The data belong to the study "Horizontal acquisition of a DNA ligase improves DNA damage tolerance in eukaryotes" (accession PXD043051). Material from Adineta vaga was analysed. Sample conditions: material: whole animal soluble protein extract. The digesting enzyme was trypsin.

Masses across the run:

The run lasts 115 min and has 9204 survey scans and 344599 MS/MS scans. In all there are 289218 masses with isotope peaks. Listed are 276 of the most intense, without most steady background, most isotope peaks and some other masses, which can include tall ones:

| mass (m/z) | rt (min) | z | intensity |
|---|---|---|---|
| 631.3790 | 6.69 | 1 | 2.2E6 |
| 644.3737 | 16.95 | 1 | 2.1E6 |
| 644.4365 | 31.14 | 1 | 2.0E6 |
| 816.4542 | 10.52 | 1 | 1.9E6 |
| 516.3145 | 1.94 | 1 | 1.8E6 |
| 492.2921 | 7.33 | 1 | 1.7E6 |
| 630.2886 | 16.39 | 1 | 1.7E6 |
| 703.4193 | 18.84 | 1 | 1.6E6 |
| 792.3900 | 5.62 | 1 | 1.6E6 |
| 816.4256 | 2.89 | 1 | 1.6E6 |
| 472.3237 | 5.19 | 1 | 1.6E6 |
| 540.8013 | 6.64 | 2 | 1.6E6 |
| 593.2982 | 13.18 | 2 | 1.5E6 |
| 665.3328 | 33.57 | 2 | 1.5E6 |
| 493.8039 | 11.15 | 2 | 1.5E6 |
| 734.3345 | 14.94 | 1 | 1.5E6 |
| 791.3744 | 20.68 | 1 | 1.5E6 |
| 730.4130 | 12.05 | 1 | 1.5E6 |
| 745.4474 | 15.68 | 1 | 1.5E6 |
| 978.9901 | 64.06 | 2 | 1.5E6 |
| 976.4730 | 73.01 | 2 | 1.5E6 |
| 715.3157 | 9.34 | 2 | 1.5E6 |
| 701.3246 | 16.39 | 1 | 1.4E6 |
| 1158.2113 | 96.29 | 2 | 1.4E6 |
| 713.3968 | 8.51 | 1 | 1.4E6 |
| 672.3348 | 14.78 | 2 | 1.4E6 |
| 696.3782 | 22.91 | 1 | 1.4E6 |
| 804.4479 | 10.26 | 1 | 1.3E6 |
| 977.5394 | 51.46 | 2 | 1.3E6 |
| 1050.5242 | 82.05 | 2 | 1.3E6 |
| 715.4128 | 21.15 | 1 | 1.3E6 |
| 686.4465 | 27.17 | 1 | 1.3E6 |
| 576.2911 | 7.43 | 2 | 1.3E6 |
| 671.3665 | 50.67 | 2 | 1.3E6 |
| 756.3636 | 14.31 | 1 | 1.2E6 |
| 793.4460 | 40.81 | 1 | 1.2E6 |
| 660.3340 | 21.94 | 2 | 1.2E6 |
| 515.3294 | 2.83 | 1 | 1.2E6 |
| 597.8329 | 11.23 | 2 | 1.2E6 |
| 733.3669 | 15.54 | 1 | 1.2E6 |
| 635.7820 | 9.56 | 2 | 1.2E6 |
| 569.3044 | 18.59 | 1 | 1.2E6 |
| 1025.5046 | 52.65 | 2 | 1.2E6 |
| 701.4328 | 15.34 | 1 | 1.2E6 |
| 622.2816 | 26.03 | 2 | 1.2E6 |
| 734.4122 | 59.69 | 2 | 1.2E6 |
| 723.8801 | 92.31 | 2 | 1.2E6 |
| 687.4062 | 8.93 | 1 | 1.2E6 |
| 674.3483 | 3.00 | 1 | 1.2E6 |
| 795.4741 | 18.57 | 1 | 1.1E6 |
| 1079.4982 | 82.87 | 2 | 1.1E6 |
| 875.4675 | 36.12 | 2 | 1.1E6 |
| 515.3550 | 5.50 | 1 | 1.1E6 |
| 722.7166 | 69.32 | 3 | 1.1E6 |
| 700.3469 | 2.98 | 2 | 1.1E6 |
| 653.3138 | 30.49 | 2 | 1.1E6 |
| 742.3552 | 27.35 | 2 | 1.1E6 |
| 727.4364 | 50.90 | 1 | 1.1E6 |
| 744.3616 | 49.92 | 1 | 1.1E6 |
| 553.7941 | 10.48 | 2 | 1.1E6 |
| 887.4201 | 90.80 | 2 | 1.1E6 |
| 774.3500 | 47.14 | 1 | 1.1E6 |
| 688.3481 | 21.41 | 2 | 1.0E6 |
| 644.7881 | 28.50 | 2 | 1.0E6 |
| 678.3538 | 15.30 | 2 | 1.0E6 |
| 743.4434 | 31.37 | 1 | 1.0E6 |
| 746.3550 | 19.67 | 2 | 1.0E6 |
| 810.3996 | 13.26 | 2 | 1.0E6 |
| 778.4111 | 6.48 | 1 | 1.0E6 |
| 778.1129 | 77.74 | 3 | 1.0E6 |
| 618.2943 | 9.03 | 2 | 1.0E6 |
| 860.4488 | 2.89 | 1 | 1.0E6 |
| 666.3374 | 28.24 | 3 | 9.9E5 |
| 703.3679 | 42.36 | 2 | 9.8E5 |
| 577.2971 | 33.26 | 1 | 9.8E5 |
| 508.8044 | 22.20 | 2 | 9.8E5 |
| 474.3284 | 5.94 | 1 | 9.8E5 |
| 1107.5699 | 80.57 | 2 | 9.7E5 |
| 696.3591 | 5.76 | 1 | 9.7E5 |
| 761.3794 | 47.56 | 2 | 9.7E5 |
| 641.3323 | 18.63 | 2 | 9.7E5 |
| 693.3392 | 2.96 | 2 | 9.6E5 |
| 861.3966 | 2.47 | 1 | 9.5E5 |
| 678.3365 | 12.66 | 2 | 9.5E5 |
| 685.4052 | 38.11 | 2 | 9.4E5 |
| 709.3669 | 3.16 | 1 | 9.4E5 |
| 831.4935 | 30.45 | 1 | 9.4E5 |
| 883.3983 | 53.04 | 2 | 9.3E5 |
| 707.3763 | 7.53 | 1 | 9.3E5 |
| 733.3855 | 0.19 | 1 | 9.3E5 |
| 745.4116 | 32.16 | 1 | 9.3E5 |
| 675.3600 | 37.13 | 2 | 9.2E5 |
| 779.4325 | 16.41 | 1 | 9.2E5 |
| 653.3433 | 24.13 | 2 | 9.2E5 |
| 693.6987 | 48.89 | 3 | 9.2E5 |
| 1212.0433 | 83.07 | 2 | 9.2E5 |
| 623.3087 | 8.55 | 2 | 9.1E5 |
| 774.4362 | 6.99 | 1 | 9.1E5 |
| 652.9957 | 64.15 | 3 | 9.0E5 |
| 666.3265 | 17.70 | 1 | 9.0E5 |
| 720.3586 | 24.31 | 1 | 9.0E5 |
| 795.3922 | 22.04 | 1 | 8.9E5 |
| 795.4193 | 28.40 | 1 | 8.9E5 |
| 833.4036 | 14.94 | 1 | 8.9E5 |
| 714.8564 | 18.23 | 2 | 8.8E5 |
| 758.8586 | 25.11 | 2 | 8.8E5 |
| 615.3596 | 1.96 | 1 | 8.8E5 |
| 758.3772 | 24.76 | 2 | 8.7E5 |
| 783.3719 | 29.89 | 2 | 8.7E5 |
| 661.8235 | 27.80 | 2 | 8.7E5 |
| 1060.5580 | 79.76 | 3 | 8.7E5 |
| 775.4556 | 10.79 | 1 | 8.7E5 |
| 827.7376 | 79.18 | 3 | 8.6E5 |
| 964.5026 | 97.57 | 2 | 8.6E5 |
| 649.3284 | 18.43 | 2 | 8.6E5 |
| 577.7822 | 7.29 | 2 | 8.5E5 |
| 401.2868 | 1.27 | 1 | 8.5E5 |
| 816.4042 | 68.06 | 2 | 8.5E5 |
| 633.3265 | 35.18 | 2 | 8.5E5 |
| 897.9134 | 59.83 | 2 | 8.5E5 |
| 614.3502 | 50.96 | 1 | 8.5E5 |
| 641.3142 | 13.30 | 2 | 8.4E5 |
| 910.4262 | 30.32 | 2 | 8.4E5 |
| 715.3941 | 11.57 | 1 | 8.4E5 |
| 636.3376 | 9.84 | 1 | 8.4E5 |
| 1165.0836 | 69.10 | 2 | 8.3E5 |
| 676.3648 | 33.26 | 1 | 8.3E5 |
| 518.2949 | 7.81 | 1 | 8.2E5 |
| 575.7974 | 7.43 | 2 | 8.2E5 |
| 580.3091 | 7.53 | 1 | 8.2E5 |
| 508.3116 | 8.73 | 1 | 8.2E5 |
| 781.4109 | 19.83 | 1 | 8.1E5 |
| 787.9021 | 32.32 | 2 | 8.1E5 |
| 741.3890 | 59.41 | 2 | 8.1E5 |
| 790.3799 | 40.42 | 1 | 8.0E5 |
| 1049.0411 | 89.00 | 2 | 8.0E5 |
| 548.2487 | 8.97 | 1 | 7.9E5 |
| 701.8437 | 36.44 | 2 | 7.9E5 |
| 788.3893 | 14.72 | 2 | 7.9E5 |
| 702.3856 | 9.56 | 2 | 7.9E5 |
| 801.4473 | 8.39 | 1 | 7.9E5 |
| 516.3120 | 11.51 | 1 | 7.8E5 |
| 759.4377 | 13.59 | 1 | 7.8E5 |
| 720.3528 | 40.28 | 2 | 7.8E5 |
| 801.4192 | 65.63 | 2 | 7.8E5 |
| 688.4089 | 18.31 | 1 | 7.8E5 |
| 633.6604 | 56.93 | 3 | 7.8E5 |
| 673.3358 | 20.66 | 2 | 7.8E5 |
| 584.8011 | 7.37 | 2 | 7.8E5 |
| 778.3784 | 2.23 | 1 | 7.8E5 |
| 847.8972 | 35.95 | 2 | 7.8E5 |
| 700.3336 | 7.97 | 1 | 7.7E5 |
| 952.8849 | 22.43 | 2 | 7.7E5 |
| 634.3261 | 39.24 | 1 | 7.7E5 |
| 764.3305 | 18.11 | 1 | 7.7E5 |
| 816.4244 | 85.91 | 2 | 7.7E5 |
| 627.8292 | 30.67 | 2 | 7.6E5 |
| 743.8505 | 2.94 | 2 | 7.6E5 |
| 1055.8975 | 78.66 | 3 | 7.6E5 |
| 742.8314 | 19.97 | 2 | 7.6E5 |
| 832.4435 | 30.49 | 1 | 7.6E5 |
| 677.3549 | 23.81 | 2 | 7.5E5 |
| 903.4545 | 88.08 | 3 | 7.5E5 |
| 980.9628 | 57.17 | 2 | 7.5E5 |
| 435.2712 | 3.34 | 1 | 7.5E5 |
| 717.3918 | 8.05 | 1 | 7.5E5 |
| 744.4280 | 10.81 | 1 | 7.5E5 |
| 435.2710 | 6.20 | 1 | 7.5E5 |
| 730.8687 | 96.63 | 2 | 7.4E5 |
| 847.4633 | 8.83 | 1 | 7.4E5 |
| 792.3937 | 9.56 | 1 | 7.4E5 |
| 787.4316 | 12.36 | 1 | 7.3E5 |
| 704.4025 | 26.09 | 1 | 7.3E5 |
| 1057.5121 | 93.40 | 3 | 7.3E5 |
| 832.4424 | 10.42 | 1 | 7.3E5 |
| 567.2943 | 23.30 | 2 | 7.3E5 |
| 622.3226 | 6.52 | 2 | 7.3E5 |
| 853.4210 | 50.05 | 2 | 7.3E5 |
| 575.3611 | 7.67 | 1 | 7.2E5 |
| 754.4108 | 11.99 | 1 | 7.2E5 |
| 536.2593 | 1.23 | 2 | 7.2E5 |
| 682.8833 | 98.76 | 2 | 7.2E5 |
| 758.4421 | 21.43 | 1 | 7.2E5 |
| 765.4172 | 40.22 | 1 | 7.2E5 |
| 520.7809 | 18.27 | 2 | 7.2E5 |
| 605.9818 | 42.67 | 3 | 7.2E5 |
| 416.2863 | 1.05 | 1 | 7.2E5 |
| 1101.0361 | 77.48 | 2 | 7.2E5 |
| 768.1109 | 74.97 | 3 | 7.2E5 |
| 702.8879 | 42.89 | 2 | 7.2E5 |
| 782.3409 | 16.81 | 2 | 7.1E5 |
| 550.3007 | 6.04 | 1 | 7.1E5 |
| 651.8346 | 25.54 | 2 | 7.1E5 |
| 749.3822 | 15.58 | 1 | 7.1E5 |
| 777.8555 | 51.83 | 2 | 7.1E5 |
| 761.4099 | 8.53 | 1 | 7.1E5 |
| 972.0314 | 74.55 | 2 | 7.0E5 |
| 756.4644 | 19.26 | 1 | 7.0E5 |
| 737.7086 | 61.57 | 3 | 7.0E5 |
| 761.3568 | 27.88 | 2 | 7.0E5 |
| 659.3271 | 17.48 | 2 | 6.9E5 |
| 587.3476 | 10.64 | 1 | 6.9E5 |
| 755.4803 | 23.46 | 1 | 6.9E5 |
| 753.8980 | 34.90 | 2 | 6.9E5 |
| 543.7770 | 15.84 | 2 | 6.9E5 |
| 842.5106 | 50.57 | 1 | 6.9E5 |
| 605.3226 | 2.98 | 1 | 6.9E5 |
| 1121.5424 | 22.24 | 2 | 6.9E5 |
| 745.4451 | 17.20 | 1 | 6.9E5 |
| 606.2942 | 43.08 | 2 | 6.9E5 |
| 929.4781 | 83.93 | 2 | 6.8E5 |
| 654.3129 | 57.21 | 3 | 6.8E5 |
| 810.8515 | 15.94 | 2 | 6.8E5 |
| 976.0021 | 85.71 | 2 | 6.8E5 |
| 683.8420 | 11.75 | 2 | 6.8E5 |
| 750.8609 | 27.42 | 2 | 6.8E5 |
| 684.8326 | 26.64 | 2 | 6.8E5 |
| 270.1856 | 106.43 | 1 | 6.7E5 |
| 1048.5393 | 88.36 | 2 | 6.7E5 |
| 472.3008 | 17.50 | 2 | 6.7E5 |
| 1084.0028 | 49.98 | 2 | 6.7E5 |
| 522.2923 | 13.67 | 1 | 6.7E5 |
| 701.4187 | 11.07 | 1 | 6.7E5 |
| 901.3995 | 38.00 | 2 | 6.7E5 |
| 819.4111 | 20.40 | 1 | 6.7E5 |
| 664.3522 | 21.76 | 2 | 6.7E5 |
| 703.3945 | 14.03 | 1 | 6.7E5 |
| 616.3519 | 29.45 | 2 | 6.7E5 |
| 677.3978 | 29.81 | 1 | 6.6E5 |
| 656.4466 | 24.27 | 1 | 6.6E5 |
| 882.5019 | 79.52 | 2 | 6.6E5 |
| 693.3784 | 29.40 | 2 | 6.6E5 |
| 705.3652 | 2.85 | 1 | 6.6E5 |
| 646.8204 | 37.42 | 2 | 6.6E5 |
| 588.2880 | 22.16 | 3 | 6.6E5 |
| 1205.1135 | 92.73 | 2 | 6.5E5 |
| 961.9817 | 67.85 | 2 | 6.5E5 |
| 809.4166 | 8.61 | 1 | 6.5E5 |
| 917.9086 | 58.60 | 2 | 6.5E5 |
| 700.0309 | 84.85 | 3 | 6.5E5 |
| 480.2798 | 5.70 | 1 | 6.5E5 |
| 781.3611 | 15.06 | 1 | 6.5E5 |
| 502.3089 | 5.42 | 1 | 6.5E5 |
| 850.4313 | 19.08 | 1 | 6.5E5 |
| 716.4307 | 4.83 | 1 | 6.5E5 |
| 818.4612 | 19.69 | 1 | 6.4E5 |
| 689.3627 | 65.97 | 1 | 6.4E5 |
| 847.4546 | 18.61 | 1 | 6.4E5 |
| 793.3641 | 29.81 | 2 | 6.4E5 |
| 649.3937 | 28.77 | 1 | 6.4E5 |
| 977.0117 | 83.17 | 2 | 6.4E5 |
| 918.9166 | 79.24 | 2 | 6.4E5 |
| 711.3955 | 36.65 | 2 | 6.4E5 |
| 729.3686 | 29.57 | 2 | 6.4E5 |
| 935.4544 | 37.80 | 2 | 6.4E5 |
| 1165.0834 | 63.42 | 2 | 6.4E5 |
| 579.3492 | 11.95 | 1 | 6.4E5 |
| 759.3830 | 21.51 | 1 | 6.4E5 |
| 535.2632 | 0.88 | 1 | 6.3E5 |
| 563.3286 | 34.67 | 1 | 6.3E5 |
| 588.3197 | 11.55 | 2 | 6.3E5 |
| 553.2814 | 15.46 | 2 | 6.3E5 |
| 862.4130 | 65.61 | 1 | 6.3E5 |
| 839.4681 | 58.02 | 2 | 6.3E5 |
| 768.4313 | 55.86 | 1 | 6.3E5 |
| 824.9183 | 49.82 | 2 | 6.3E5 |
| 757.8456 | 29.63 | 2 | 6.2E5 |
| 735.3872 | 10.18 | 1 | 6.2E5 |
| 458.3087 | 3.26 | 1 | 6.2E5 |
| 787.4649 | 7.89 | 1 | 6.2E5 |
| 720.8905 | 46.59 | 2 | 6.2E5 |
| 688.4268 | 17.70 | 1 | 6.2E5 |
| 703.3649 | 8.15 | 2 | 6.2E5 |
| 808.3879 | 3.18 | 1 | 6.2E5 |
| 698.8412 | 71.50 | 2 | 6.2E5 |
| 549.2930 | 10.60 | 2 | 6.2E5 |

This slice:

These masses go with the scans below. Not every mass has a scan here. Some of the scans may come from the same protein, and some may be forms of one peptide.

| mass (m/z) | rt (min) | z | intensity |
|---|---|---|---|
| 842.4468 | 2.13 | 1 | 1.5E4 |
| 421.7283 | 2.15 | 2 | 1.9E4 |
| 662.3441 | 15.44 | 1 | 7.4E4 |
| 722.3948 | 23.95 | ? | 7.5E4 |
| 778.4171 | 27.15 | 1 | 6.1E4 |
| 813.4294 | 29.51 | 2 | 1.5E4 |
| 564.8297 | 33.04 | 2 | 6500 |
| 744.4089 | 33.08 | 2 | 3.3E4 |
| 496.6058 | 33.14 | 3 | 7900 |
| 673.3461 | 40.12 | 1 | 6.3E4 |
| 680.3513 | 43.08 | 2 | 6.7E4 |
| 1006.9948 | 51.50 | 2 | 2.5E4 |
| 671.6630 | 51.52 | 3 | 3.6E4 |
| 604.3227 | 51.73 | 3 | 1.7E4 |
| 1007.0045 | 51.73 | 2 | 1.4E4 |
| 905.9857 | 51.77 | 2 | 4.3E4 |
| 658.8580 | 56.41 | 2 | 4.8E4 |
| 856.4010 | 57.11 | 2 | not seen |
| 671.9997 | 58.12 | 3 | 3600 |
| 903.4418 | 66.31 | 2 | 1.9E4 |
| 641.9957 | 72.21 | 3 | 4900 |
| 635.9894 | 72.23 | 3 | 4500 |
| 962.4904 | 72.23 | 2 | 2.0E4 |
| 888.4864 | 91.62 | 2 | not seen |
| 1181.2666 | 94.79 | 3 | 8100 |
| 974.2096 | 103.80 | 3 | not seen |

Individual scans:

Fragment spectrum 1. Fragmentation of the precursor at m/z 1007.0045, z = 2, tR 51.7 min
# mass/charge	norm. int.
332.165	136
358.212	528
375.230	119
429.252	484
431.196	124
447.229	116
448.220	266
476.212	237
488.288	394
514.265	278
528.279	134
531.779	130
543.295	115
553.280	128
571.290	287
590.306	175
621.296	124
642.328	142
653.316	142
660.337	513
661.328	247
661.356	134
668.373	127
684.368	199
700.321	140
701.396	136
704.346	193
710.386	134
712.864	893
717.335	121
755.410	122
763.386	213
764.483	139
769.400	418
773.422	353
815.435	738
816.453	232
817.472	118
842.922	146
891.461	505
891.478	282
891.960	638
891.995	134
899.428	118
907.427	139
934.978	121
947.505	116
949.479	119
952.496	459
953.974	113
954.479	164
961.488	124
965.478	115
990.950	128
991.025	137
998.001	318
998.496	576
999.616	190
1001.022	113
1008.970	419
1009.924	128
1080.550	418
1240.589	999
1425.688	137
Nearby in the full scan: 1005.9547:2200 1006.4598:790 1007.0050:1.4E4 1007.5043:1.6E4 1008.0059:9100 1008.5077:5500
Top hit: GSSPFLAIC(cam)QHNNVELAR
Confidence: confident
Source protein: Beta-galactosidase (EDS130_LOCUS1856, A0A813NY09, Adineta ricciae)
Marked peaks: 358.212: PFL internal, 429.252: PFLA internal, 448.220: a5, 476.212: b5, 488.288: y4, 531.779: y9-18(2+), 571.290: b6-18, 642.328: b7-18, 660.337: b7, 684.368: y6-17, 701.396: y6, 704.346: y12-17(2+), 712.864: y12(2+), 755.410: b8-18, 769.400: y13(2+), 773.422: b8, 815.435: y7, 891.461: y15(2+), 891.960: y15(2+) M+1, 934.978: y16(2+), 952.496: y8, 998.001: p-18(2+), 998.496: p-17(2+), 1080.550: y9, 1240.589: y10

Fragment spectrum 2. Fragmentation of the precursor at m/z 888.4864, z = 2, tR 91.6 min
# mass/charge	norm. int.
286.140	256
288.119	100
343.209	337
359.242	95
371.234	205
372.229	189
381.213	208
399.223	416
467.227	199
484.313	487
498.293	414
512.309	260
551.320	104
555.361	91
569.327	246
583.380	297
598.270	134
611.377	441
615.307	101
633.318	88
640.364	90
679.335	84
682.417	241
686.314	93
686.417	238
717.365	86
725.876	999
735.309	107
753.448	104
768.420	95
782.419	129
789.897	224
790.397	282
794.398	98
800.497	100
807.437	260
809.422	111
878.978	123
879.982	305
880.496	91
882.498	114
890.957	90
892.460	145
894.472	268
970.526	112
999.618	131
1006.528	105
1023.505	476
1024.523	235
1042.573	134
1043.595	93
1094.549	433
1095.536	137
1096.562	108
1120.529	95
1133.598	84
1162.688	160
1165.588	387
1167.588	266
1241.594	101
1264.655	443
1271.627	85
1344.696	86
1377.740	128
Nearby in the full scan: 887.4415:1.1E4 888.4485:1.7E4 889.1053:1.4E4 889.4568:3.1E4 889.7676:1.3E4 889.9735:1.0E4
Top hit: IN(deam)GLIVAAESGSFDILR
Confidence: probable
Source protein: Beta-galactosidase (EDS130_LOCUS1856, A0A813NY09, Adineta ricciae)
Marked peaks: 286.140: b3, 288.119: AES internal, 381.213: b4-18, 399.223: b4, 484.313: a5, 512.309: b5, 583.380: a6, 611.377: b6, 682.417: b7, 753.448: b8, 807.437: y7, 882.498: b9, 894.472: y8, 1023.505: y9, 1094.549: y10, 1096.562: b12-17, 1165.588: y11, 1264.655: y12, 1377.740: y13

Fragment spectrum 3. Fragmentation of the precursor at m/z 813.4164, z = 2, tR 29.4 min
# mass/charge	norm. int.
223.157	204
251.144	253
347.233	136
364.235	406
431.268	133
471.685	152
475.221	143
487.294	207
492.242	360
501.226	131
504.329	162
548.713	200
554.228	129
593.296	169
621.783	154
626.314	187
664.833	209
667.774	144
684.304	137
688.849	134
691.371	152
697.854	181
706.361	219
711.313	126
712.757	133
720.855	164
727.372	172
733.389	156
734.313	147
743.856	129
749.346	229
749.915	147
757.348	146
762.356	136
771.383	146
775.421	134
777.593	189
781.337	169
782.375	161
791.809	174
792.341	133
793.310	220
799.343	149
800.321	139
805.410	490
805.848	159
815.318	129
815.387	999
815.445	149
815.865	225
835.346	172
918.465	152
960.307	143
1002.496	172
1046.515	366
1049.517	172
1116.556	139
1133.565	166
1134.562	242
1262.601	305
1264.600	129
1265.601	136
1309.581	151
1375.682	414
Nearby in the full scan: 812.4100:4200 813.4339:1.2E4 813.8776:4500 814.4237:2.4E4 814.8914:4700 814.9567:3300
Top hit: HLIESGANVNVTSER
Confidence: probable
Source protein: Beta-galactosidase (EDS130_LOCUS1856, A0A813NY09, Adineta ricciae)
Marked peaks: 223.157: a2, 364.235: b3, 492.242: y4, 918.465: y8, 1046.515: y10, 1133.565: y11, 1262.601: y12, 1375.682: y13

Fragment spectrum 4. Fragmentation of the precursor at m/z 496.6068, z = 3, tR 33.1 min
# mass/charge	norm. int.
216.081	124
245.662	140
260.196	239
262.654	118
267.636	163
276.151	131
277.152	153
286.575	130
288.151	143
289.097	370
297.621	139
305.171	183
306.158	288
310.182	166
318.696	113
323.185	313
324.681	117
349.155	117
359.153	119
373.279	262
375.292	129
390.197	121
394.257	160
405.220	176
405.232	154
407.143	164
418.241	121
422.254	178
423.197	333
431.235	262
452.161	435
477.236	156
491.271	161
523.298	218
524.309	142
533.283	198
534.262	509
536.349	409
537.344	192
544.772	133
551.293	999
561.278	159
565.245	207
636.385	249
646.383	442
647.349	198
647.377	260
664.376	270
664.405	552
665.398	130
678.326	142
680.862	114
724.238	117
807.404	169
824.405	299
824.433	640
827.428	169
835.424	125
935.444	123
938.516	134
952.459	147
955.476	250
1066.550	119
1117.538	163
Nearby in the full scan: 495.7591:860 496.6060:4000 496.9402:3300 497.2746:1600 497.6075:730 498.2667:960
Top hit: KGHVEIC(cam)QYLIK
Confidence: confident
Source protein: Beta-galactosidase (EDS130_LOCUS1856, A0A813NY09, Adineta ricciae)
Marked peaks: 260.196: y2, 267.636: b5-17(2+), 276.151: b5(2+), 277.152: YL internal, 289.097: C(cam)Q internal, 305.171: b3-18, 306.158: b3-17, 323.185: b3, 373.279: y3, 394.257: a4, 405.220: b4-17, 422.254: b4, 423.197: GHVE internal, 452.161: C(cam)QY internal, 523.298: a5, 533.283: b5-18, 534.262: b5-17, 536.349: y4, 551.293: b5, 565.245: IC(cam)QY internal, 636.385: a6, 647.349: b6-17, 647.377: y5-17, 664.376: b6, 664.405: y5, 807.404: y6-17, 824.405: b7, 824.433: y6, 935.444: b8-17, 952.459: b8, 1066.550: y8

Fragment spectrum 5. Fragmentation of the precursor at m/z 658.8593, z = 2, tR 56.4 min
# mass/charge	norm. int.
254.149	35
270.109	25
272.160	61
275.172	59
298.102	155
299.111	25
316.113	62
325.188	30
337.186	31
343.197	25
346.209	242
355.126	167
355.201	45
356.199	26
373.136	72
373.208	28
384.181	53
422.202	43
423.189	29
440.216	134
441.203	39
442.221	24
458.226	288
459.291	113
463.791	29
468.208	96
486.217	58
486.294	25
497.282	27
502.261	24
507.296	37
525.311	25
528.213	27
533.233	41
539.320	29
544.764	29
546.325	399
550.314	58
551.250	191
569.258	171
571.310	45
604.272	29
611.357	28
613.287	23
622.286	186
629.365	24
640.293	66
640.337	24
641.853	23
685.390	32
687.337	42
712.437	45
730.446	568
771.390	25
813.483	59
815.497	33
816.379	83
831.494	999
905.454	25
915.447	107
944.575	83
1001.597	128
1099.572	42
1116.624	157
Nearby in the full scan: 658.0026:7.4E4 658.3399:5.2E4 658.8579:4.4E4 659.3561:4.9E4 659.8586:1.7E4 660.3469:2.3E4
Top hit: EADGLTALSIAAGK
Confidence: confident
Source protein: Beta-galactosidase (EDS130_LOCUS1856, A0A813NY09, Adineta ricciae)
Marked peaks: 254.149: GLT-18 internal, 272.160: GLT internal, 275.172: y3, 298.102: b3-18, 316.113: b3, 343.197: GLTA internal, 346.209: y4, 355.126: b4-18, 373.136: b4, 373.208: TALS internal, 458.226: a5, 459.291: y5, 463.791: y10-18(2+), 468.208: b5-18, 486.217: b5, 546.325: y6, 569.258: b6-18, 640.293: b7-18, 712.437: y8-18, 730.446: y8, 771.390: b8, 813.483: y9-18, 831.494: y9, 944.575: y10, 1001.597: y11, 1116.624: y12

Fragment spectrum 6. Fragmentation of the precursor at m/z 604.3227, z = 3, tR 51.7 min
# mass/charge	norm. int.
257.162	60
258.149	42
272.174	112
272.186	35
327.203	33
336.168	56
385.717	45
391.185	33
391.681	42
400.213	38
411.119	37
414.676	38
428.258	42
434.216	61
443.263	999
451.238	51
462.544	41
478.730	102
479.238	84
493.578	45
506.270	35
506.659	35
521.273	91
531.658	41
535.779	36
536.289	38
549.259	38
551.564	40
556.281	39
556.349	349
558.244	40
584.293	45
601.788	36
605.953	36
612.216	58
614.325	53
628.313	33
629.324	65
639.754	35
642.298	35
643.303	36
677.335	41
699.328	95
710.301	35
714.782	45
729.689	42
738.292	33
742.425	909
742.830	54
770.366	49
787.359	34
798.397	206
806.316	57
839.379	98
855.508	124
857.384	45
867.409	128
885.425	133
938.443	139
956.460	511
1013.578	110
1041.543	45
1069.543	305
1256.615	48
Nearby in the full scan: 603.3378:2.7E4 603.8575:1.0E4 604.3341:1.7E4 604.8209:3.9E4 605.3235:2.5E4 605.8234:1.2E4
Top hit: VQNHYGVSALWIPAQK
Confidence: confident
Source protein: Beta-galactosidase (EDS130_LOCUS1856, A0A813NY09, Adineta ricciae)
Marked peaks: 257.162: y2-18, 258.149: y2-17, 391.185: b7-17(2+), 428.258: y7(2+), 434.216: b8-18(2+), 443.263: y4, 451.238: a4, 478.730: b9(2+), 479.238: b4, 556.349: y5, 628.313: b11(2+), 642.298: b5, 699.328: b6, 742.425: y6, 798.397: b7, 855.508: y7, 867.409: b8-18, 885.425: b8, 938.443: b9-18, 956.460: b9, 1013.578: y9, 1041.543: a10, 1069.543: b10

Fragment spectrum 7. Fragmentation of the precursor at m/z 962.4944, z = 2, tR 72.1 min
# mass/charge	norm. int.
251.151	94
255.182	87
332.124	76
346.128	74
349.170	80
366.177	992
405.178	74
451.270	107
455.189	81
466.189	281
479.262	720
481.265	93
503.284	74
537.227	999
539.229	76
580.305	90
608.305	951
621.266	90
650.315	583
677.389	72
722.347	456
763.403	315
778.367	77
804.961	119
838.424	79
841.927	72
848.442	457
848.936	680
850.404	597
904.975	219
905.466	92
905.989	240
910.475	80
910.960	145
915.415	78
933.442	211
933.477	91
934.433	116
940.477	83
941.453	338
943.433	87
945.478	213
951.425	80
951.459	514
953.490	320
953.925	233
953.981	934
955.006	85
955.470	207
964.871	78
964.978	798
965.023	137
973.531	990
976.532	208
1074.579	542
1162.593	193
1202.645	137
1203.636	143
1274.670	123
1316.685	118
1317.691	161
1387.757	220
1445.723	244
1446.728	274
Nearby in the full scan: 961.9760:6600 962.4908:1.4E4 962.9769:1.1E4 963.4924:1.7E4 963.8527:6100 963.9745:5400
Top hit: DLHIENQTPLLIAC(cam)MR
Confidence: confident
Source protein: Beta-galactosidase (EDS130_LOCUS1856, A0A813NY09, Adineta ricciae)
Marked peaks: 251.151: LH internal, 366.177: b3, 451.270: a4, 466.189: y3, 479.262: b4, 537.227: y4, 580.305: a5, 608.305: b5, 650.315: y5, 722.347: b6, 763.403: y6, 848.442: y14(2+), 850.404: b7, 904.975: y15(2+), 933.442: b8-18, 934.433: b8-17, 951.459: b8, 953.490: p-18(2+), 953.981: p-17(2+), 973.531: y8, 1074.579: y9, 1202.645: y10, 1274.670: b11, 1316.685: y11, 1317.691: y11 M+1, 1387.757: b12, 1445.723: y12, 1446.728: y12 M+1

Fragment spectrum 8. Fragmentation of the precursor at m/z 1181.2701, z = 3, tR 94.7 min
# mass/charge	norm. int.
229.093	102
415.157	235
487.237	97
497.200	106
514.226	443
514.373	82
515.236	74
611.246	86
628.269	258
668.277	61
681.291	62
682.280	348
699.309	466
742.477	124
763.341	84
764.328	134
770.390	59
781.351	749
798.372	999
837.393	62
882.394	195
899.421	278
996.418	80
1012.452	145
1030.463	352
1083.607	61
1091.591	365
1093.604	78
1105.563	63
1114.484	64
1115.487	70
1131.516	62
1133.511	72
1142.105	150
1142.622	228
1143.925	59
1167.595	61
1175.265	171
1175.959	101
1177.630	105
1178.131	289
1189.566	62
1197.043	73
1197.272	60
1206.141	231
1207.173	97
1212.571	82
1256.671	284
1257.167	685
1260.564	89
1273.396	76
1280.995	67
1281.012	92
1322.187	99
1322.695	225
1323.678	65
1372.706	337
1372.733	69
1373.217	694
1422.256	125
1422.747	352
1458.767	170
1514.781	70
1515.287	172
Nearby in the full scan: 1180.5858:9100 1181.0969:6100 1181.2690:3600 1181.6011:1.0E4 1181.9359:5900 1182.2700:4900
Top hit: NNADVNAVTMTGATPLYTATEEGHLEVVELLIR
Confidence: probable
Source protein: Beta-galactosidase (EDS130_LOCUS1856, A0A813NY09, Adineta ricciae)
Marked peaks: 229.093: b2, 415.157: b4, 497.200: b5-17, 514.226: b5, 514.373: y4, 611.246: b6-17, 628.269: b6, 681.291: b7-18, 682.280: b7-17, 699.309: b7, 742.477: y6, 781.351: b8-17, 798.372: b8, 882.394: b9-17, 899.421: b9, 1012.452: b10-18, 1030.463: b10, 1091.591: y19(2+), 1114.484: b11-17, 1115.487: b11-17 M+1, 1131.516: b11, 1142.105: y20(2+), 1175.265: p-18(3+), 1177.630: y21(2+), 1178.131: y21(2+) M+1, 1206.141: y22(2+), 1256.671: y23(2+), 1257.167: y23(2+) M+1, 1322.187: y24(2+), 1322.695: y24(2+) M+1, 1372.706: y25(2+), 1373.217: y25(2+) M+1, 1422.256: y26(2+), 1422.747: y26(2+) M+1, 1514.781: y28(2+), 1515.287: y28(2+) M+1

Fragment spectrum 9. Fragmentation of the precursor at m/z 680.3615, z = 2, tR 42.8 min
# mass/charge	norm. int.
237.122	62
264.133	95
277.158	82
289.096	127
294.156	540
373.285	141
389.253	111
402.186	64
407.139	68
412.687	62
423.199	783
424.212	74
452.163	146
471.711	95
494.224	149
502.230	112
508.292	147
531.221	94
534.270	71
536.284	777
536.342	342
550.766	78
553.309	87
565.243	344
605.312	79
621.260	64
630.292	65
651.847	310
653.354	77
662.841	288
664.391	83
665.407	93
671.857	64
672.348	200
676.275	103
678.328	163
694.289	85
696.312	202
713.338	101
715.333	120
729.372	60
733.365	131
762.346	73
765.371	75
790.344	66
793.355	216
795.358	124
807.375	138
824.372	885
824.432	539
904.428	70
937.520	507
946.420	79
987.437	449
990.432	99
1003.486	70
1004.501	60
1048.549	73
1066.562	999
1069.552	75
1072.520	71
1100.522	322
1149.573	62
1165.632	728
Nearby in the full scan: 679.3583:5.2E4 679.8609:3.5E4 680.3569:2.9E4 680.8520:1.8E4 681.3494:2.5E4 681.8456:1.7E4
Compared with scan 4, the neutral mass is about 128.09 Da lighter. Shared peaks include scan 4's y3, y4, y6 and y8. Moved by the same mass: scan 4's b4 to 294.156 (b3 here), b5 to 423.199 (b4 here), b6 to 536.284 (b5 here), b7 to 696.312 (b6 here), b8 to 824.372 (b7 here).
Top hit: GHVEIC(cam)QYLIK
Confidence: confident
Source protein: Beta-galactosidase (EDS130_LOCUS1856, A0A813NY09, Adineta ricciae)
Marked peaks: 289.096: C(cam)Q internal, 294.156: b3, 373.285: y3, 412.687: b7(2+), 423.199: b4, 452.163: C(cam)QY internal, 494.224: b8(2+), 502.230: VEIC(cam) internal, 508.292: a5, 531.221: EIC(cam)Q internal, 536.284: b5, 536.342: y4, 550.766: b9(2+), 565.243: IC(cam)QY internal, 651.847: y10(2+), 696.312: b6, 824.372: b7, 824.432: y6, 937.520: y7, 987.437: b8, 1048.549: y8-18, 1066.562: y8, 1072.520: a9, 1100.522: b9, 1165.632: y9

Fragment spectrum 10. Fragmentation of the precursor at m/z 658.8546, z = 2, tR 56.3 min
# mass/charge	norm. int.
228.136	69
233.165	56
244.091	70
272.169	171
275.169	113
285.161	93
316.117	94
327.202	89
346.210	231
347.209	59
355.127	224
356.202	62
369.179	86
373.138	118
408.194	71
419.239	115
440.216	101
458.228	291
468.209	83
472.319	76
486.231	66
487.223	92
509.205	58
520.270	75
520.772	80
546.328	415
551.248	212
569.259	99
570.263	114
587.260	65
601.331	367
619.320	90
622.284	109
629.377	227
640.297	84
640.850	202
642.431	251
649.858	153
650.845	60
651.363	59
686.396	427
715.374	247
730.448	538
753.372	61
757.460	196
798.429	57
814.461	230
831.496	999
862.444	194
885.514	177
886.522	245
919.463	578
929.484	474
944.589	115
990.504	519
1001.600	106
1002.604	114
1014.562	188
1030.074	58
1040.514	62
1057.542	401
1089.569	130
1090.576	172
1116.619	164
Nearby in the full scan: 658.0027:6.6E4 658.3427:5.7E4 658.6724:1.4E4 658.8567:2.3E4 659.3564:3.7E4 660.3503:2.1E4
Same precursor as scan 5 and at about the same time. Shared peaks include scan 5's y3, y4, y6, y8, y9, y10, y11 and y12.
Top hit: EADGLTALSIAAGK
Confidence: confident
Source protein: Beta-galactosidase (EDS130_LOCUS1856, A0A813NY09, Adineta ricciae)
Marked peaks: 244.091: ADG internal, 275.169: y3, 316.117: b3, 346.210: y4, 355.127: b4-18, 373.138: b4, 468.209: b5-18, 546.328: y6, 569.259: b6-18, 587.260: b6, 640.297: b7-18, 649.858: p-18(2+), 730.448: y8, 753.372: b8-18, 814.461: y9-17, 831.496: y9, 944.589: y10, 1001.600: y11, 1002.604: y11 M+1, 1116.619: y12

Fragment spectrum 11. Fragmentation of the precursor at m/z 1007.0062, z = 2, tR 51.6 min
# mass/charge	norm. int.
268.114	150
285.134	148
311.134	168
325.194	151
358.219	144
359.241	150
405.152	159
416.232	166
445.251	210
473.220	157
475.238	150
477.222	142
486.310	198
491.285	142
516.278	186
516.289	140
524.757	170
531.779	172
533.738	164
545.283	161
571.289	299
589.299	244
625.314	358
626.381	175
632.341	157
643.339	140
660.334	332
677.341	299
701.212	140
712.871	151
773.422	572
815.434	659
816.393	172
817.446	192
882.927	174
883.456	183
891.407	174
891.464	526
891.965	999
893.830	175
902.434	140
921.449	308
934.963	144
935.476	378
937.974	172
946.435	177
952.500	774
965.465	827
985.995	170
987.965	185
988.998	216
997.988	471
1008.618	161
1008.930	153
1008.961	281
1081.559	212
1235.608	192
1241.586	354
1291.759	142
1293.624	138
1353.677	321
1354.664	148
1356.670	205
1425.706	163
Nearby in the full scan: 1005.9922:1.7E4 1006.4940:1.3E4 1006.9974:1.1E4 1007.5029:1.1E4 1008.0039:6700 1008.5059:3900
The same precursor as scan 1 and at about the same time. Recurring here: scan 1's b7, b8, y7, y8, y12(2+), y15(2+) and y16(2+).
Top hit: GSSPFLAIC(cam)QHNNVELAR
Confidence: probable
Source protein: Beta-galactosidase (EDS130_LOCUS1856, A0A813NY09, Adineta ricciae)
Marked peaks: 311.134: b4-18, 359.241: y3, 473.220: AIC(cam)Q internal, 531.779: y9-18(2+), 571.289: b6-18, 589.299: b6, 632.341: a7, 660.334: b7, 677.341: y11(2+), 712.871: y12(2+), 773.422: b8, 815.434: y7, 891.464: y15(2+), 891.965: y15(2+) M+1, 934.963: y16(2+), 935.476: y8-17, 952.500: y8, 997.988: p-18(2+), 1353.677: y11

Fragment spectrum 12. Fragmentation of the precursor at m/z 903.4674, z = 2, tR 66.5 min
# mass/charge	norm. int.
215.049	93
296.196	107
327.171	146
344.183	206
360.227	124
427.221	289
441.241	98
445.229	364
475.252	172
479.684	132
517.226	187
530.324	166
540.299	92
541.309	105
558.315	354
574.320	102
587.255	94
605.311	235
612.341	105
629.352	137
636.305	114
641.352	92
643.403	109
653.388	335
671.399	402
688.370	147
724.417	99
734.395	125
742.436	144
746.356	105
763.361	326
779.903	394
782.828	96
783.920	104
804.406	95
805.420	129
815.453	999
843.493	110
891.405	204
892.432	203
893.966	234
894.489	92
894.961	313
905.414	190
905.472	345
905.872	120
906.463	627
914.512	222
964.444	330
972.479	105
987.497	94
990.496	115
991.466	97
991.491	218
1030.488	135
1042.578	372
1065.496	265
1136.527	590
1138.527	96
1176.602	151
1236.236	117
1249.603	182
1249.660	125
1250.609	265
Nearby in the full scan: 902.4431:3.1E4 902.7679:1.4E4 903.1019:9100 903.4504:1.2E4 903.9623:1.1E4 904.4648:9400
Top hit: TLTEILATC(cam)PEVDVNK with an M+3 precursor
Confidence: confident
Source protein: Beta-galactosidase (EDS130_LOCUS1856, A0A813NY09, Adineta ricciae)
Marked peaks: 360.227: y3, 427.221: b4-18, 445.229: b4, 475.252: y4, 540.299: b5-18, 558.315: b5, 574.320: y5, 643.403: a6, 653.388: b6-18, 671.399: b6, 742.436: b7

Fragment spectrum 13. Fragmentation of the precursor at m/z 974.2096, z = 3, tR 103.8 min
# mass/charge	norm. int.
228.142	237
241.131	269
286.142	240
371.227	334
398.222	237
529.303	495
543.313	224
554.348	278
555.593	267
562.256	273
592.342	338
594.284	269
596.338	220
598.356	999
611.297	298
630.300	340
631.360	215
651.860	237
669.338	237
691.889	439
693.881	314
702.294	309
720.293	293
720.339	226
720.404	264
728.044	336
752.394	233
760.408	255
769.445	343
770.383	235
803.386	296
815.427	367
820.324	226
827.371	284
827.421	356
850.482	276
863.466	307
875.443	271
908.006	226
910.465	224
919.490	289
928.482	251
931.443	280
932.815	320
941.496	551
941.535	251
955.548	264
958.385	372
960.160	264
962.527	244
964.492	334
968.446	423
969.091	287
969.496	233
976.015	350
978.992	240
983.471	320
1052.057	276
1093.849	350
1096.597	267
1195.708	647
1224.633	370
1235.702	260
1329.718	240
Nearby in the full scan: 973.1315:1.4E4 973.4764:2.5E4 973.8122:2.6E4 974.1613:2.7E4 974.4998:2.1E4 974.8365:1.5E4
Top hit: ASLSGITPLLMVAEVGWPDILDILLQR
Confidence: possible
Source protein: Beta-galactosidase (EDS130_LOCUS1856, A0A813NY09, Adineta ricciae), if the peptide is right
Marked peaks: 529.303: b6, 598.356: y10(2+), 769.445: y13(2+), 976.015: y17-17(2+), 1195.708: y10

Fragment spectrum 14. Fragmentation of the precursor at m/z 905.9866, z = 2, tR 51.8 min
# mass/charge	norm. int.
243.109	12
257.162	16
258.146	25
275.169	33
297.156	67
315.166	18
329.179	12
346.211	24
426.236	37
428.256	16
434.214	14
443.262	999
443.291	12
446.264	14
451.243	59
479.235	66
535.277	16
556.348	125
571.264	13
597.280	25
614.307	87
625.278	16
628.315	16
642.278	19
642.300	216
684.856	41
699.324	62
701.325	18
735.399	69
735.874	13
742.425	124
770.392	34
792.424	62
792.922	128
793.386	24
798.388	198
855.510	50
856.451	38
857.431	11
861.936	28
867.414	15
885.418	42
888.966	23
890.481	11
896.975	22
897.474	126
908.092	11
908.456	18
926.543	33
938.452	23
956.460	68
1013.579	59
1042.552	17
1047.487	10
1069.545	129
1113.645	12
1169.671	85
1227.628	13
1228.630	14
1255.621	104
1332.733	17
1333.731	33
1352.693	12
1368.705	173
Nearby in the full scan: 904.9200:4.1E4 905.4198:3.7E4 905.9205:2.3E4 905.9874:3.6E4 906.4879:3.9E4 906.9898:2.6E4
Same neutral mass as scan 6, at another charge and at about the same time. The peaks in common include scan 6's b9, b10, b11(2+), y4, y5, y6, y7 and y9.
Top hit: VQNHYGVSALWIPAQK
Confidence: confident
Source protein: Beta-galactosidase (EDS130_LOCUS1856, A0A813NY09, Adineta ricciae)
Marked peaks: 243.109: QN internal, 257.162: y2-18, 258.146: y2-17, 275.169: y2, 297.156: PAQ internal, 315.166: GVSA internal, 329.179: y3-17, 346.211: y3, 426.236: y4-17, 434.214: b8-18(2+), 443.262: y4, 451.243: a4, 479.235: b4, 535.277: b10(2+), 556.348: y5, 614.307: a5, 625.278: b5-17, 628.315: b11(2+), 642.300: b5, 684.856: b12(2+), 699.324: b6, 735.399: y13(2+), 742.425: y6, 770.392: a7, 792.424: y14(2+), 798.388: b7, 855.510: y7, 856.451: y15(2+), 857.431: a8, 867.414: b8-18, 885.418: b8, 896.975: p-18(2+), 897.474: p-17(2+), 926.543: y8, 938.452: b9-18, 956.460: b9, 1013.579: y9, 1069.545: b10, 1169.671: y11, 1227.628: a11, 1228.630: a11 M+1, 1255.621: b11, 1332.733: y12, 1368.705: b12

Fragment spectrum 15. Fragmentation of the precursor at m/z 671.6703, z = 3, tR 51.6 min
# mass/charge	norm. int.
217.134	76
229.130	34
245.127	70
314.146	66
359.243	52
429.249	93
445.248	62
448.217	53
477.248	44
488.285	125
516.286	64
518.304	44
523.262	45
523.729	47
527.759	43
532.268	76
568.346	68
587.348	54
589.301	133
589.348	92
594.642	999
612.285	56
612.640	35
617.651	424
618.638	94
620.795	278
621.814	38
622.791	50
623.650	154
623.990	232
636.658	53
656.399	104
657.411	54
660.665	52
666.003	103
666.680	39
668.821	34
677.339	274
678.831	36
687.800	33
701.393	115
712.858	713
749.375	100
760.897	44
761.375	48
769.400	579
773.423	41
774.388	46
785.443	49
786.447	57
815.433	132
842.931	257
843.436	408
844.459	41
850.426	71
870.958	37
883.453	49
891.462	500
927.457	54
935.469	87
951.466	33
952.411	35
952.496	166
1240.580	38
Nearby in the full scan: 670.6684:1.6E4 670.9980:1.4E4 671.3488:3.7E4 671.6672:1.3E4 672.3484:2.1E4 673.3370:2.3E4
Same neutral mass as scan 1, at another charge and at about the same time. Shared peaks include scan 1's y4, y6, y7, y8, y10, y12(2+), y13(2+) and y15(2+).
Top hit: GSSPFLAIC(cam)QHNNVELAR
Confidence: confident
Source protein: Beta-galactosidase (EDS130_LOCUS1856, A0A813NY09, Adineta ricciae)
Marked peaks: 217.134: PF-28 internal, 229.130: y2-17, 245.127: PF internal, 359.243: y3, 429.249: PFLA internal, 445.248: SPFL internal, 488.285: y4, 532.268: y9-17(2+), 587.348: y5, 589.301: b6, 594.642: y15(3+), 612.285: y10-17(2+), 620.795: y10(2+), 623.650: y16(3+), 623.990: y16(3+) M+1, 666.003: p-17(3+), 668.821: y11-17(2+), 677.339: y11(2+), 701.393: y6, 712.858: y12(2+), 760.897: y13-17(2+), 769.400: y13(2+), 773.423: b8, 815.433: y7, 842.931: y14(2+), 843.436: y14(2+) M+1, 891.462: y15(2+), 935.469: y8-17, 952.496: y8, 1240.580: y10

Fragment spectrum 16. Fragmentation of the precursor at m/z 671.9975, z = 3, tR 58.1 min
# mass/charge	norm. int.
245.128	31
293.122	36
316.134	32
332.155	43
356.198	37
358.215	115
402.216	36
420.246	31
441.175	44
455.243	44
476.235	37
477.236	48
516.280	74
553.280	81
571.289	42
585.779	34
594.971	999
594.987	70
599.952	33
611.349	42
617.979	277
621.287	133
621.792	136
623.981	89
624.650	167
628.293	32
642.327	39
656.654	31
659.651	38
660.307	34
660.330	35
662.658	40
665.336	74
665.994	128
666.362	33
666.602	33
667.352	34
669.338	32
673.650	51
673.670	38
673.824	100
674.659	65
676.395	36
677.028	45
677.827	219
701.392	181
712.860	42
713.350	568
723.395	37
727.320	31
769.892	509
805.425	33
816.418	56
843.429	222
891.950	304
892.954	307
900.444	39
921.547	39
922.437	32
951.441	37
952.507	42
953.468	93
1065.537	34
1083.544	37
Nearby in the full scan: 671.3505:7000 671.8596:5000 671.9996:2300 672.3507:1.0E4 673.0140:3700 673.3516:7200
Against scan 11, the neutral mass is about 0.97 Da heavier. Recurring here: that scan's b7. Moved by the same mass, divided by the ion's charge: scan 11's y7 to 816.418, y8 to 953.468, y11(2+) to 677.827, y12(2+) to 713.350, y15(2+) to 891.950.
Top hit: GSSPFLAIC(cam)QHN(deam)NVELAR
Confidence: confident
Source protein: Beta-galactosidase (EDS130_LOCUS1856, A0A813NY09, Adineta ricciae)
Marked peaks: 477.236: y8(2+), 571.289: b6-18, 594.971: y15(3+), 621.287: y10(2+), 621.792: y10(2+) M+1, 623.981: y16(3+), 642.327: b7-18, 660.330: b7, 665.994: p-18(3+), 677.827: y11(2+), 701.392: y6, 713.350: y12(2+), 769.892: y13(2+), 816.418: y7, 843.429: y14(2+), 891.950: y15(2+), 953.468: y8

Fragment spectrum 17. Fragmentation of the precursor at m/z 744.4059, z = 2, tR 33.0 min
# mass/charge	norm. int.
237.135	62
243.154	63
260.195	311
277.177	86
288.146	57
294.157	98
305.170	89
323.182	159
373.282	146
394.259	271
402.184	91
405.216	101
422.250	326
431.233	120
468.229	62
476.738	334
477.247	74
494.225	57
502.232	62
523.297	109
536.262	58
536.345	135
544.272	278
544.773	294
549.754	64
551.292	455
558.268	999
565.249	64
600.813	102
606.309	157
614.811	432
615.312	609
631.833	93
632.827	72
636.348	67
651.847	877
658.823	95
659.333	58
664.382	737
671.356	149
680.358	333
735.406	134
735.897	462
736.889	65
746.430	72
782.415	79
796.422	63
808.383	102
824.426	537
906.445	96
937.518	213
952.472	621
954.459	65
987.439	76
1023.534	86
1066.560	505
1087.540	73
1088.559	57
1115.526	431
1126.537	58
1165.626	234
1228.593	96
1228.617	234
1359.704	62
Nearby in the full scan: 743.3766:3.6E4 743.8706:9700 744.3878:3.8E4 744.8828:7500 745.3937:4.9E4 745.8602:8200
Same neutral mass as scan 4, at another charge and at about the same time. Recurring here: scan 4's b5, b6, b8, y2, y3, y4, y6 and y8.
Top hit: KGHVEIC(cam)QYLIK
Confidence: confident
Source protein: Beta-galactosidase (EDS130_LOCUS1856, A0A813NY09, Adineta ricciae)
Marked peaks: 237.135: HV internal, 260.195: y2, 294.157: GHV internal, 305.170: b3-18, 323.182: b3, 373.282: y3, 394.259: a4, 405.216: QYL internal, 422.250: b4, 468.229: b8-17(2+), 476.738: b8(2+), 502.232: VEIC(cam) internal, 523.297: a5, 536.345: y4, 549.754: b9-17(2+), 551.292: b5, 558.268: b9(2+), 614.811: b10(2+), 615.312: b10(2+) M+1, 651.847: y10(2+), 664.382: b6, 671.356: b11(2+), 680.358: y11(2+), 735.406: p-18(2+), 735.897: p-17(2+), 824.426: y6, 937.518: y7, 952.472: b8, 1066.560: y8, 1087.540: a9, 1115.526: b9, 1165.626: y9, 1228.617: b10, 1359.704: y11

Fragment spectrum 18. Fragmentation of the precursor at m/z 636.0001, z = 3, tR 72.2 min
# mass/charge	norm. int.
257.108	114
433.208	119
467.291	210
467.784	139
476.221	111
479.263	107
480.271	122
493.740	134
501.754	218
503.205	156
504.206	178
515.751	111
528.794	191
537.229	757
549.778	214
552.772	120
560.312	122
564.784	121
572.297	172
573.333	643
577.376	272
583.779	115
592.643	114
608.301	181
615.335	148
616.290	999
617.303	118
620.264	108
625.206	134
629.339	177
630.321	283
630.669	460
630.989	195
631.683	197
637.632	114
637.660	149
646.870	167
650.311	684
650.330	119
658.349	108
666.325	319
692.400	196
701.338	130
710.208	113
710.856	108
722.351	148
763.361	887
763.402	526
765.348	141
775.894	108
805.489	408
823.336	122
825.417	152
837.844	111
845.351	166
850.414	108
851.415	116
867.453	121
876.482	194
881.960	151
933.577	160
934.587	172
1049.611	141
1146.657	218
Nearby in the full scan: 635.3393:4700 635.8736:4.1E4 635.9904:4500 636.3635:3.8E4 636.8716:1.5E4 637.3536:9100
Against scan 7, the neutral mass is about 18.00 Da lighter. Shared peaks include that scan's b4, b5, b6, b7, y4, y5 and y6.
Top hit: DLHIENQT(-h2o)PLLIAC(cam)MR
Confidence: probable
Source protein: Beta-galactosidase (EDS130_LOCUS1856, A0A813NY09, Adineta ricciae)
Marked peaks: 479.263: b4, 515.751: b9(2+), 528.794: y9(2+), 537.229: y4, 572.297: b10(2+), 608.301: b5, 630.321: p-17(3+), 650.311: y5, 722.351: b6, 763.402: y6, 850.414: b7, 851.415: b7 M+1, 876.482: y7

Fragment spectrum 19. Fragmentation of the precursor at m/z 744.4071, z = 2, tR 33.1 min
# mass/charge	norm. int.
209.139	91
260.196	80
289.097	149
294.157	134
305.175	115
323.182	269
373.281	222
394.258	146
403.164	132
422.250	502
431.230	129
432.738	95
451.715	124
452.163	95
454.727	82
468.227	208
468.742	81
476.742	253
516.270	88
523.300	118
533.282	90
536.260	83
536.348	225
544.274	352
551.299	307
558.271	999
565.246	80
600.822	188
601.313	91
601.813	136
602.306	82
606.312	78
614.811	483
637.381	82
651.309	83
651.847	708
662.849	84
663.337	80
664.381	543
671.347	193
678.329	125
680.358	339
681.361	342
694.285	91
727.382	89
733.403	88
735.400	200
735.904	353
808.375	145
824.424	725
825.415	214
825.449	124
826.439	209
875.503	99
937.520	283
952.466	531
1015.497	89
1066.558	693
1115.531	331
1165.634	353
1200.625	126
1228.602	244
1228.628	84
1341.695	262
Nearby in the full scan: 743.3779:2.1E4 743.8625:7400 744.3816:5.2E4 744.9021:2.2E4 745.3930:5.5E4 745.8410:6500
Same neutral mass as scan 4, in a different charge state and at about the same time. Shared peaks include that scan's b5, b6, b7, b8, y2, y3, y4 and y8.
Top hit: KGHVEIC(cam)QYLIK
Confidence: confident
Source protein: Beta-galactosidase (EDS130_LOCUS1856, A0A813NY09, Adineta ricciae)
Marked peaks: 260.196: y2, 289.097: C(cam)Q internal, 294.157: GHV internal, 305.175: b3-18, 323.182: b3, 373.281: y3, 394.258: a4, 403.164: EIC(cam) internal, 422.250: b4, 452.163: C(cam)QY internal, 468.227: b8-17(2+), 476.742: b8(2+), 523.300: a5, 533.282: b5-18, 536.348: y4, 551.299: b5, 558.271: b9(2+), 565.246: IC(cam)QY internal, 614.811: b10(2+), 651.847: y10(2+), 662.849: b11-17(2+), 664.381: b6, 671.347: b11(2+), 680.358: y11(2+), 735.400: p-18(2+), 735.904: p-17(2+), 824.424: b7, 937.520: y7, 952.466: b8, 1066.558: y8, 1115.531: b9, 1165.634: y9, 1200.625: a10, 1228.602: b10, 1341.695: b11

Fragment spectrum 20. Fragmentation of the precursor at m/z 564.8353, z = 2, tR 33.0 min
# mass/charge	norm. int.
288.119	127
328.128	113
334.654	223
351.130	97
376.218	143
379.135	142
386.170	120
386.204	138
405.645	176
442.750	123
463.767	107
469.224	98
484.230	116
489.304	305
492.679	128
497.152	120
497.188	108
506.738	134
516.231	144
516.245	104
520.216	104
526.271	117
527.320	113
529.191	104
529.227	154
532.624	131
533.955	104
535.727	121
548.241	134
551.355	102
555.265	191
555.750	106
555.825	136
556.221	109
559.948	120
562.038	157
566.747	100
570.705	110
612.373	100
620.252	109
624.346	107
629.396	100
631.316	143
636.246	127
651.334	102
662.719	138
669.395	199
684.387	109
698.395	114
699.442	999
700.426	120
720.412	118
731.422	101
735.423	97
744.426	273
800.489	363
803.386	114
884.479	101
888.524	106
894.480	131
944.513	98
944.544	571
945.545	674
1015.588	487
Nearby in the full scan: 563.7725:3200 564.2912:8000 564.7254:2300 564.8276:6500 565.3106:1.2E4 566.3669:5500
Top hit: IAGSTPLIGATK
Confidence: likely
Lower-ranked matches: LAGSTPLIGATK [unlikely]
Source protein: Beta-galactosidase (EDS130_LOCUS1856, A0A813NY09, Adineta ricciae)
Marked peaks, taking the likeliest candidate: 376.218: y4, 463.767: y10-18(2+), 489.304: y5, 699.442: y7, 800.489: y8, 944.544: y10, 945.545: y10 M+1, 1015.588: y11

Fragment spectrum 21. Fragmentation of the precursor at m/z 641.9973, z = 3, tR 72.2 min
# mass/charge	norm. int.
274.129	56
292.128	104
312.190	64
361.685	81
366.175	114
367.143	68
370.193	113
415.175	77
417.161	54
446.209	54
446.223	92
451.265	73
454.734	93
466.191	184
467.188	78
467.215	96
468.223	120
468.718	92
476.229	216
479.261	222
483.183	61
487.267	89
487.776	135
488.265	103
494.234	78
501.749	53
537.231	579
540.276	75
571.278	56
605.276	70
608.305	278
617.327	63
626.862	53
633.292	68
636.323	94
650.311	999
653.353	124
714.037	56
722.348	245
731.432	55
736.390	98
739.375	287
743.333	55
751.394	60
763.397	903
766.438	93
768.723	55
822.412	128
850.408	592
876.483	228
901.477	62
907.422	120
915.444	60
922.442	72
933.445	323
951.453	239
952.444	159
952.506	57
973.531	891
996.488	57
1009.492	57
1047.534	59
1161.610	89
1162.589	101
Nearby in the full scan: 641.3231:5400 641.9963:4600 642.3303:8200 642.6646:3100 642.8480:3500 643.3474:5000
Same neutral mass as scan 7, at another charge and at about the same time. The peaks in common include scan 7's b6, b7, b8, y3, y4, y5, y6 and y8.
Top hit: DLHIENQTPLLIAC(cam)MR
Confidence: confident
Source protein: Beta-galactosidase (EDS130_LOCUS1856, A0A813NY09, Adineta ricciae)
Marked peaks: 312.190: TPL internal, 366.175: b3, 451.265: a4, 466.191: y3, 476.229: b8(2+), 479.261: b4, 487.267: y8(2+), 494.234: HIEN internal, 537.231: y4, 608.305: b5, 633.292: y5-17, 636.323: p-17(3+), 650.311: y5, 722.348: b6, 763.397: y6, 822.412: a7, 850.408: b7, 876.483: y7, 933.445: b8-18, 951.453: b8, 973.531: y8

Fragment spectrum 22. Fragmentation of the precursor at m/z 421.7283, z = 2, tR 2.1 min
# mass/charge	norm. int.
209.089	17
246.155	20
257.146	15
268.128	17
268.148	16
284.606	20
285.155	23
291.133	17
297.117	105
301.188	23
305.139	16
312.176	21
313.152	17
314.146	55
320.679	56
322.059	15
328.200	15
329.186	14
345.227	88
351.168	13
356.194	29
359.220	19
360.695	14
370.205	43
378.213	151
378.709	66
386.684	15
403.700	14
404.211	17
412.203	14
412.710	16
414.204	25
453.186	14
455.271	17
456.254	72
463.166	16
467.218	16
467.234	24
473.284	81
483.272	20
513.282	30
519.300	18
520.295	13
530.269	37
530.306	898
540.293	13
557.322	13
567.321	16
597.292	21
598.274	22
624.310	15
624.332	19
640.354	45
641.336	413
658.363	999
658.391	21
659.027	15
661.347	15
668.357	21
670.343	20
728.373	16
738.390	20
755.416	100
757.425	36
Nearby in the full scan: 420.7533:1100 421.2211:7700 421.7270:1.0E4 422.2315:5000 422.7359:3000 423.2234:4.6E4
Top hit: SPQGQVAR
Confidence: confident
Source protein: Beta-galactosidase (EDS130_LOCUS1856, A0A813NY09, Adineta ricciae)
Marked peaks: 246.155: y2, 257.146: y5-17(2+), 285.155: a3, 313.152: b3, 314.146: QGQ internal, 328.200: y3-17, 345.227: y3, 356.194: GQVA internal, 378.213: y7(2+), 455.271: y4-18, 456.254: y4-17, 473.284: y4, 513.282: y5-17, 530.306: y5, 597.292: b6, 641.336: y6-17, 658.363: y6, 738.390: y7-17, 755.416: y7

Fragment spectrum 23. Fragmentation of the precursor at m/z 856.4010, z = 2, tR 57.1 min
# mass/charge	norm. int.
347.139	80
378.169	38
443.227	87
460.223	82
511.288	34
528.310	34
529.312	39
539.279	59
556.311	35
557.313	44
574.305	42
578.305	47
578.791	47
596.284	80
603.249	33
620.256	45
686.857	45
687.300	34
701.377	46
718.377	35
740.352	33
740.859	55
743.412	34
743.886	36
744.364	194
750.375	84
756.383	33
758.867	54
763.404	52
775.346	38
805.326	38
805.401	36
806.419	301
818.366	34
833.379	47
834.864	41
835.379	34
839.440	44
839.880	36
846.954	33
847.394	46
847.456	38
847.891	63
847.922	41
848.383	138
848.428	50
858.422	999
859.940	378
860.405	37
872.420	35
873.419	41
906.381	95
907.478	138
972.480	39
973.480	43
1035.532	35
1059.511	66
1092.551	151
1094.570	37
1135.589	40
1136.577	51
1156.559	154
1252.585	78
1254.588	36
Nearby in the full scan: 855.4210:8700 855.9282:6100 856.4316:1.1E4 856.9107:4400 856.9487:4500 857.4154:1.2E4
Top hit: TMNLC(cam)GQTPLFC(cam)AAK
Confidence: confident
Source protein: Beta-galactosidase (EDS130_LOCUS1856, A0A813NY09, Adineta ricciae)
Marked peaks: 347.139: b3, 460.223: b4, 596.284: y5, 620.256: b5, 740.352: y13(2+), 740.859: y13(2+) M+1, 805.326: b7, 806.419: y7, 847.394: p-18(2+), 847.891: p-17(2+), 906.381: b8, 907.478: y8, 1035.532: y9, 1092.551: y10, 1252.585: y11

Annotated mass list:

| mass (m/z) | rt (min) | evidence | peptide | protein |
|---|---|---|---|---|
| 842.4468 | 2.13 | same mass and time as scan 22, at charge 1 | SPQGQVAR | Beta-galactosidase (A0A813NY09) |
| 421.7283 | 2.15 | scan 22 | SPQGQVAR | Beta-galactosidase (A0A813NY09) |
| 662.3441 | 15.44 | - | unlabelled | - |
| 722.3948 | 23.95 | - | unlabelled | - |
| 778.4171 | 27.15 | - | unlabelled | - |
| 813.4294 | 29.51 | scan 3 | HLIESGANVNVTSER | Beta-galactosidase (A0A813NY09) |
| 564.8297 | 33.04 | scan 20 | IAGSTPLIGATK (I or L uncertain) | Beta-galactosidase (A0A813NY09) |
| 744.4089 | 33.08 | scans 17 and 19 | KGHVEIC(cam)QYLIK | Beta-galactosidase (A0A813NY09) |
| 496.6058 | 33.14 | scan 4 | KGHVEIC(cam)QYLIK | Beta-galactosidase (A0A813NY09) |
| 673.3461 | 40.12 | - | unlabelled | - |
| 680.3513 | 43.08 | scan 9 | GHVEIC(cam)QYLIK | Beta-galactosidase (A0A813NY09) |
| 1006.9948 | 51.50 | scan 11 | GSSPFLAIC(cam)QHNNVELAR | Beta-galactosidase (A0A813NY09) |
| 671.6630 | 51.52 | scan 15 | GSSPFLAIC(cam)QHNNVELAR | Beta-galactosidase (A0A813NY09) |
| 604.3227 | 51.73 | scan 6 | VQNHYGVSALWIPAQK | Beta-galactosidase (A0A813NY09) |
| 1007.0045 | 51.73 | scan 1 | GSSPFLAIC(cam)QHNNVELAR | Beta-galactosidase (A0A813NY09) |
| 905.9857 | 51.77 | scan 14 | VQNHYGVSALWIPAQK | Beta-galactosidase (A0A813NY09) |
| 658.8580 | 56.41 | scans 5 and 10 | EADGLTALSIAAGK | Beta-galactosidase (A0A813NY09) |
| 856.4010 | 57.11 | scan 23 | TMNLC(cam)GQTPLFC(cam)AAK | Beta-galactosidase (A0A813NY09) |
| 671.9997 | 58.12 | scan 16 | GSSPFLAIC(cam)QHN(deam)NVELAR | Beta-galactosidase (A0A813NY09) |
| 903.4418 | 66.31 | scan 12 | TLTEILATC(cam)PEVDVNK with an M+3 precursor | Beta-galactosidase (A0A813NY09) |
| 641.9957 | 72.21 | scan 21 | DLHIENQTPLLIAC(cam)MR | Beta-galactosidase (A0A813NY09) |
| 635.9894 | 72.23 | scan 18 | DLHIENQT(-h2o)PLLIAC(cam)MR | Beta-galactosidase (A0A813NY09) |
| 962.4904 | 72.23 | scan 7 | DLHIENQTPLLIAC(cam)MR | Beta-galactosidase (A0A813NY09) |
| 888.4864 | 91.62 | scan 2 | IN(deam)GLIVAAESGSFDILR | Beta-galactosidase (A0A813NY09) |
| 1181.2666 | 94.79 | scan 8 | NNADVNAVTMTGATPLYTATEEGHLEVVELLIR | Beta-galactosidase (A0A813NY09) |
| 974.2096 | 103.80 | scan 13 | ASLSGITPLLMVAEVGWPDILDILLQR (uncertain) | Beta-galactosidase (A0A813NY09), if the peptide is right |

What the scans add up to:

- Scans 1, 2, 3, 4, 5, 6, 7, 8, 9, 10, 11, 12, 14, 15, 16, 17, 18, 19, 20, 21, 22 and 23: 13 peptides of Beta-galactosidase (EDS130_LOCUS1856, A0A813NY09, Adineta ricciae). These scans cover residues 823-836, 840-855, 900-911, 972-986, 1005-1020, 1212-1256, 1264-1287, 1295-1327 and 1348-1364 of its 1494 residues. Scan 13 may belong here too.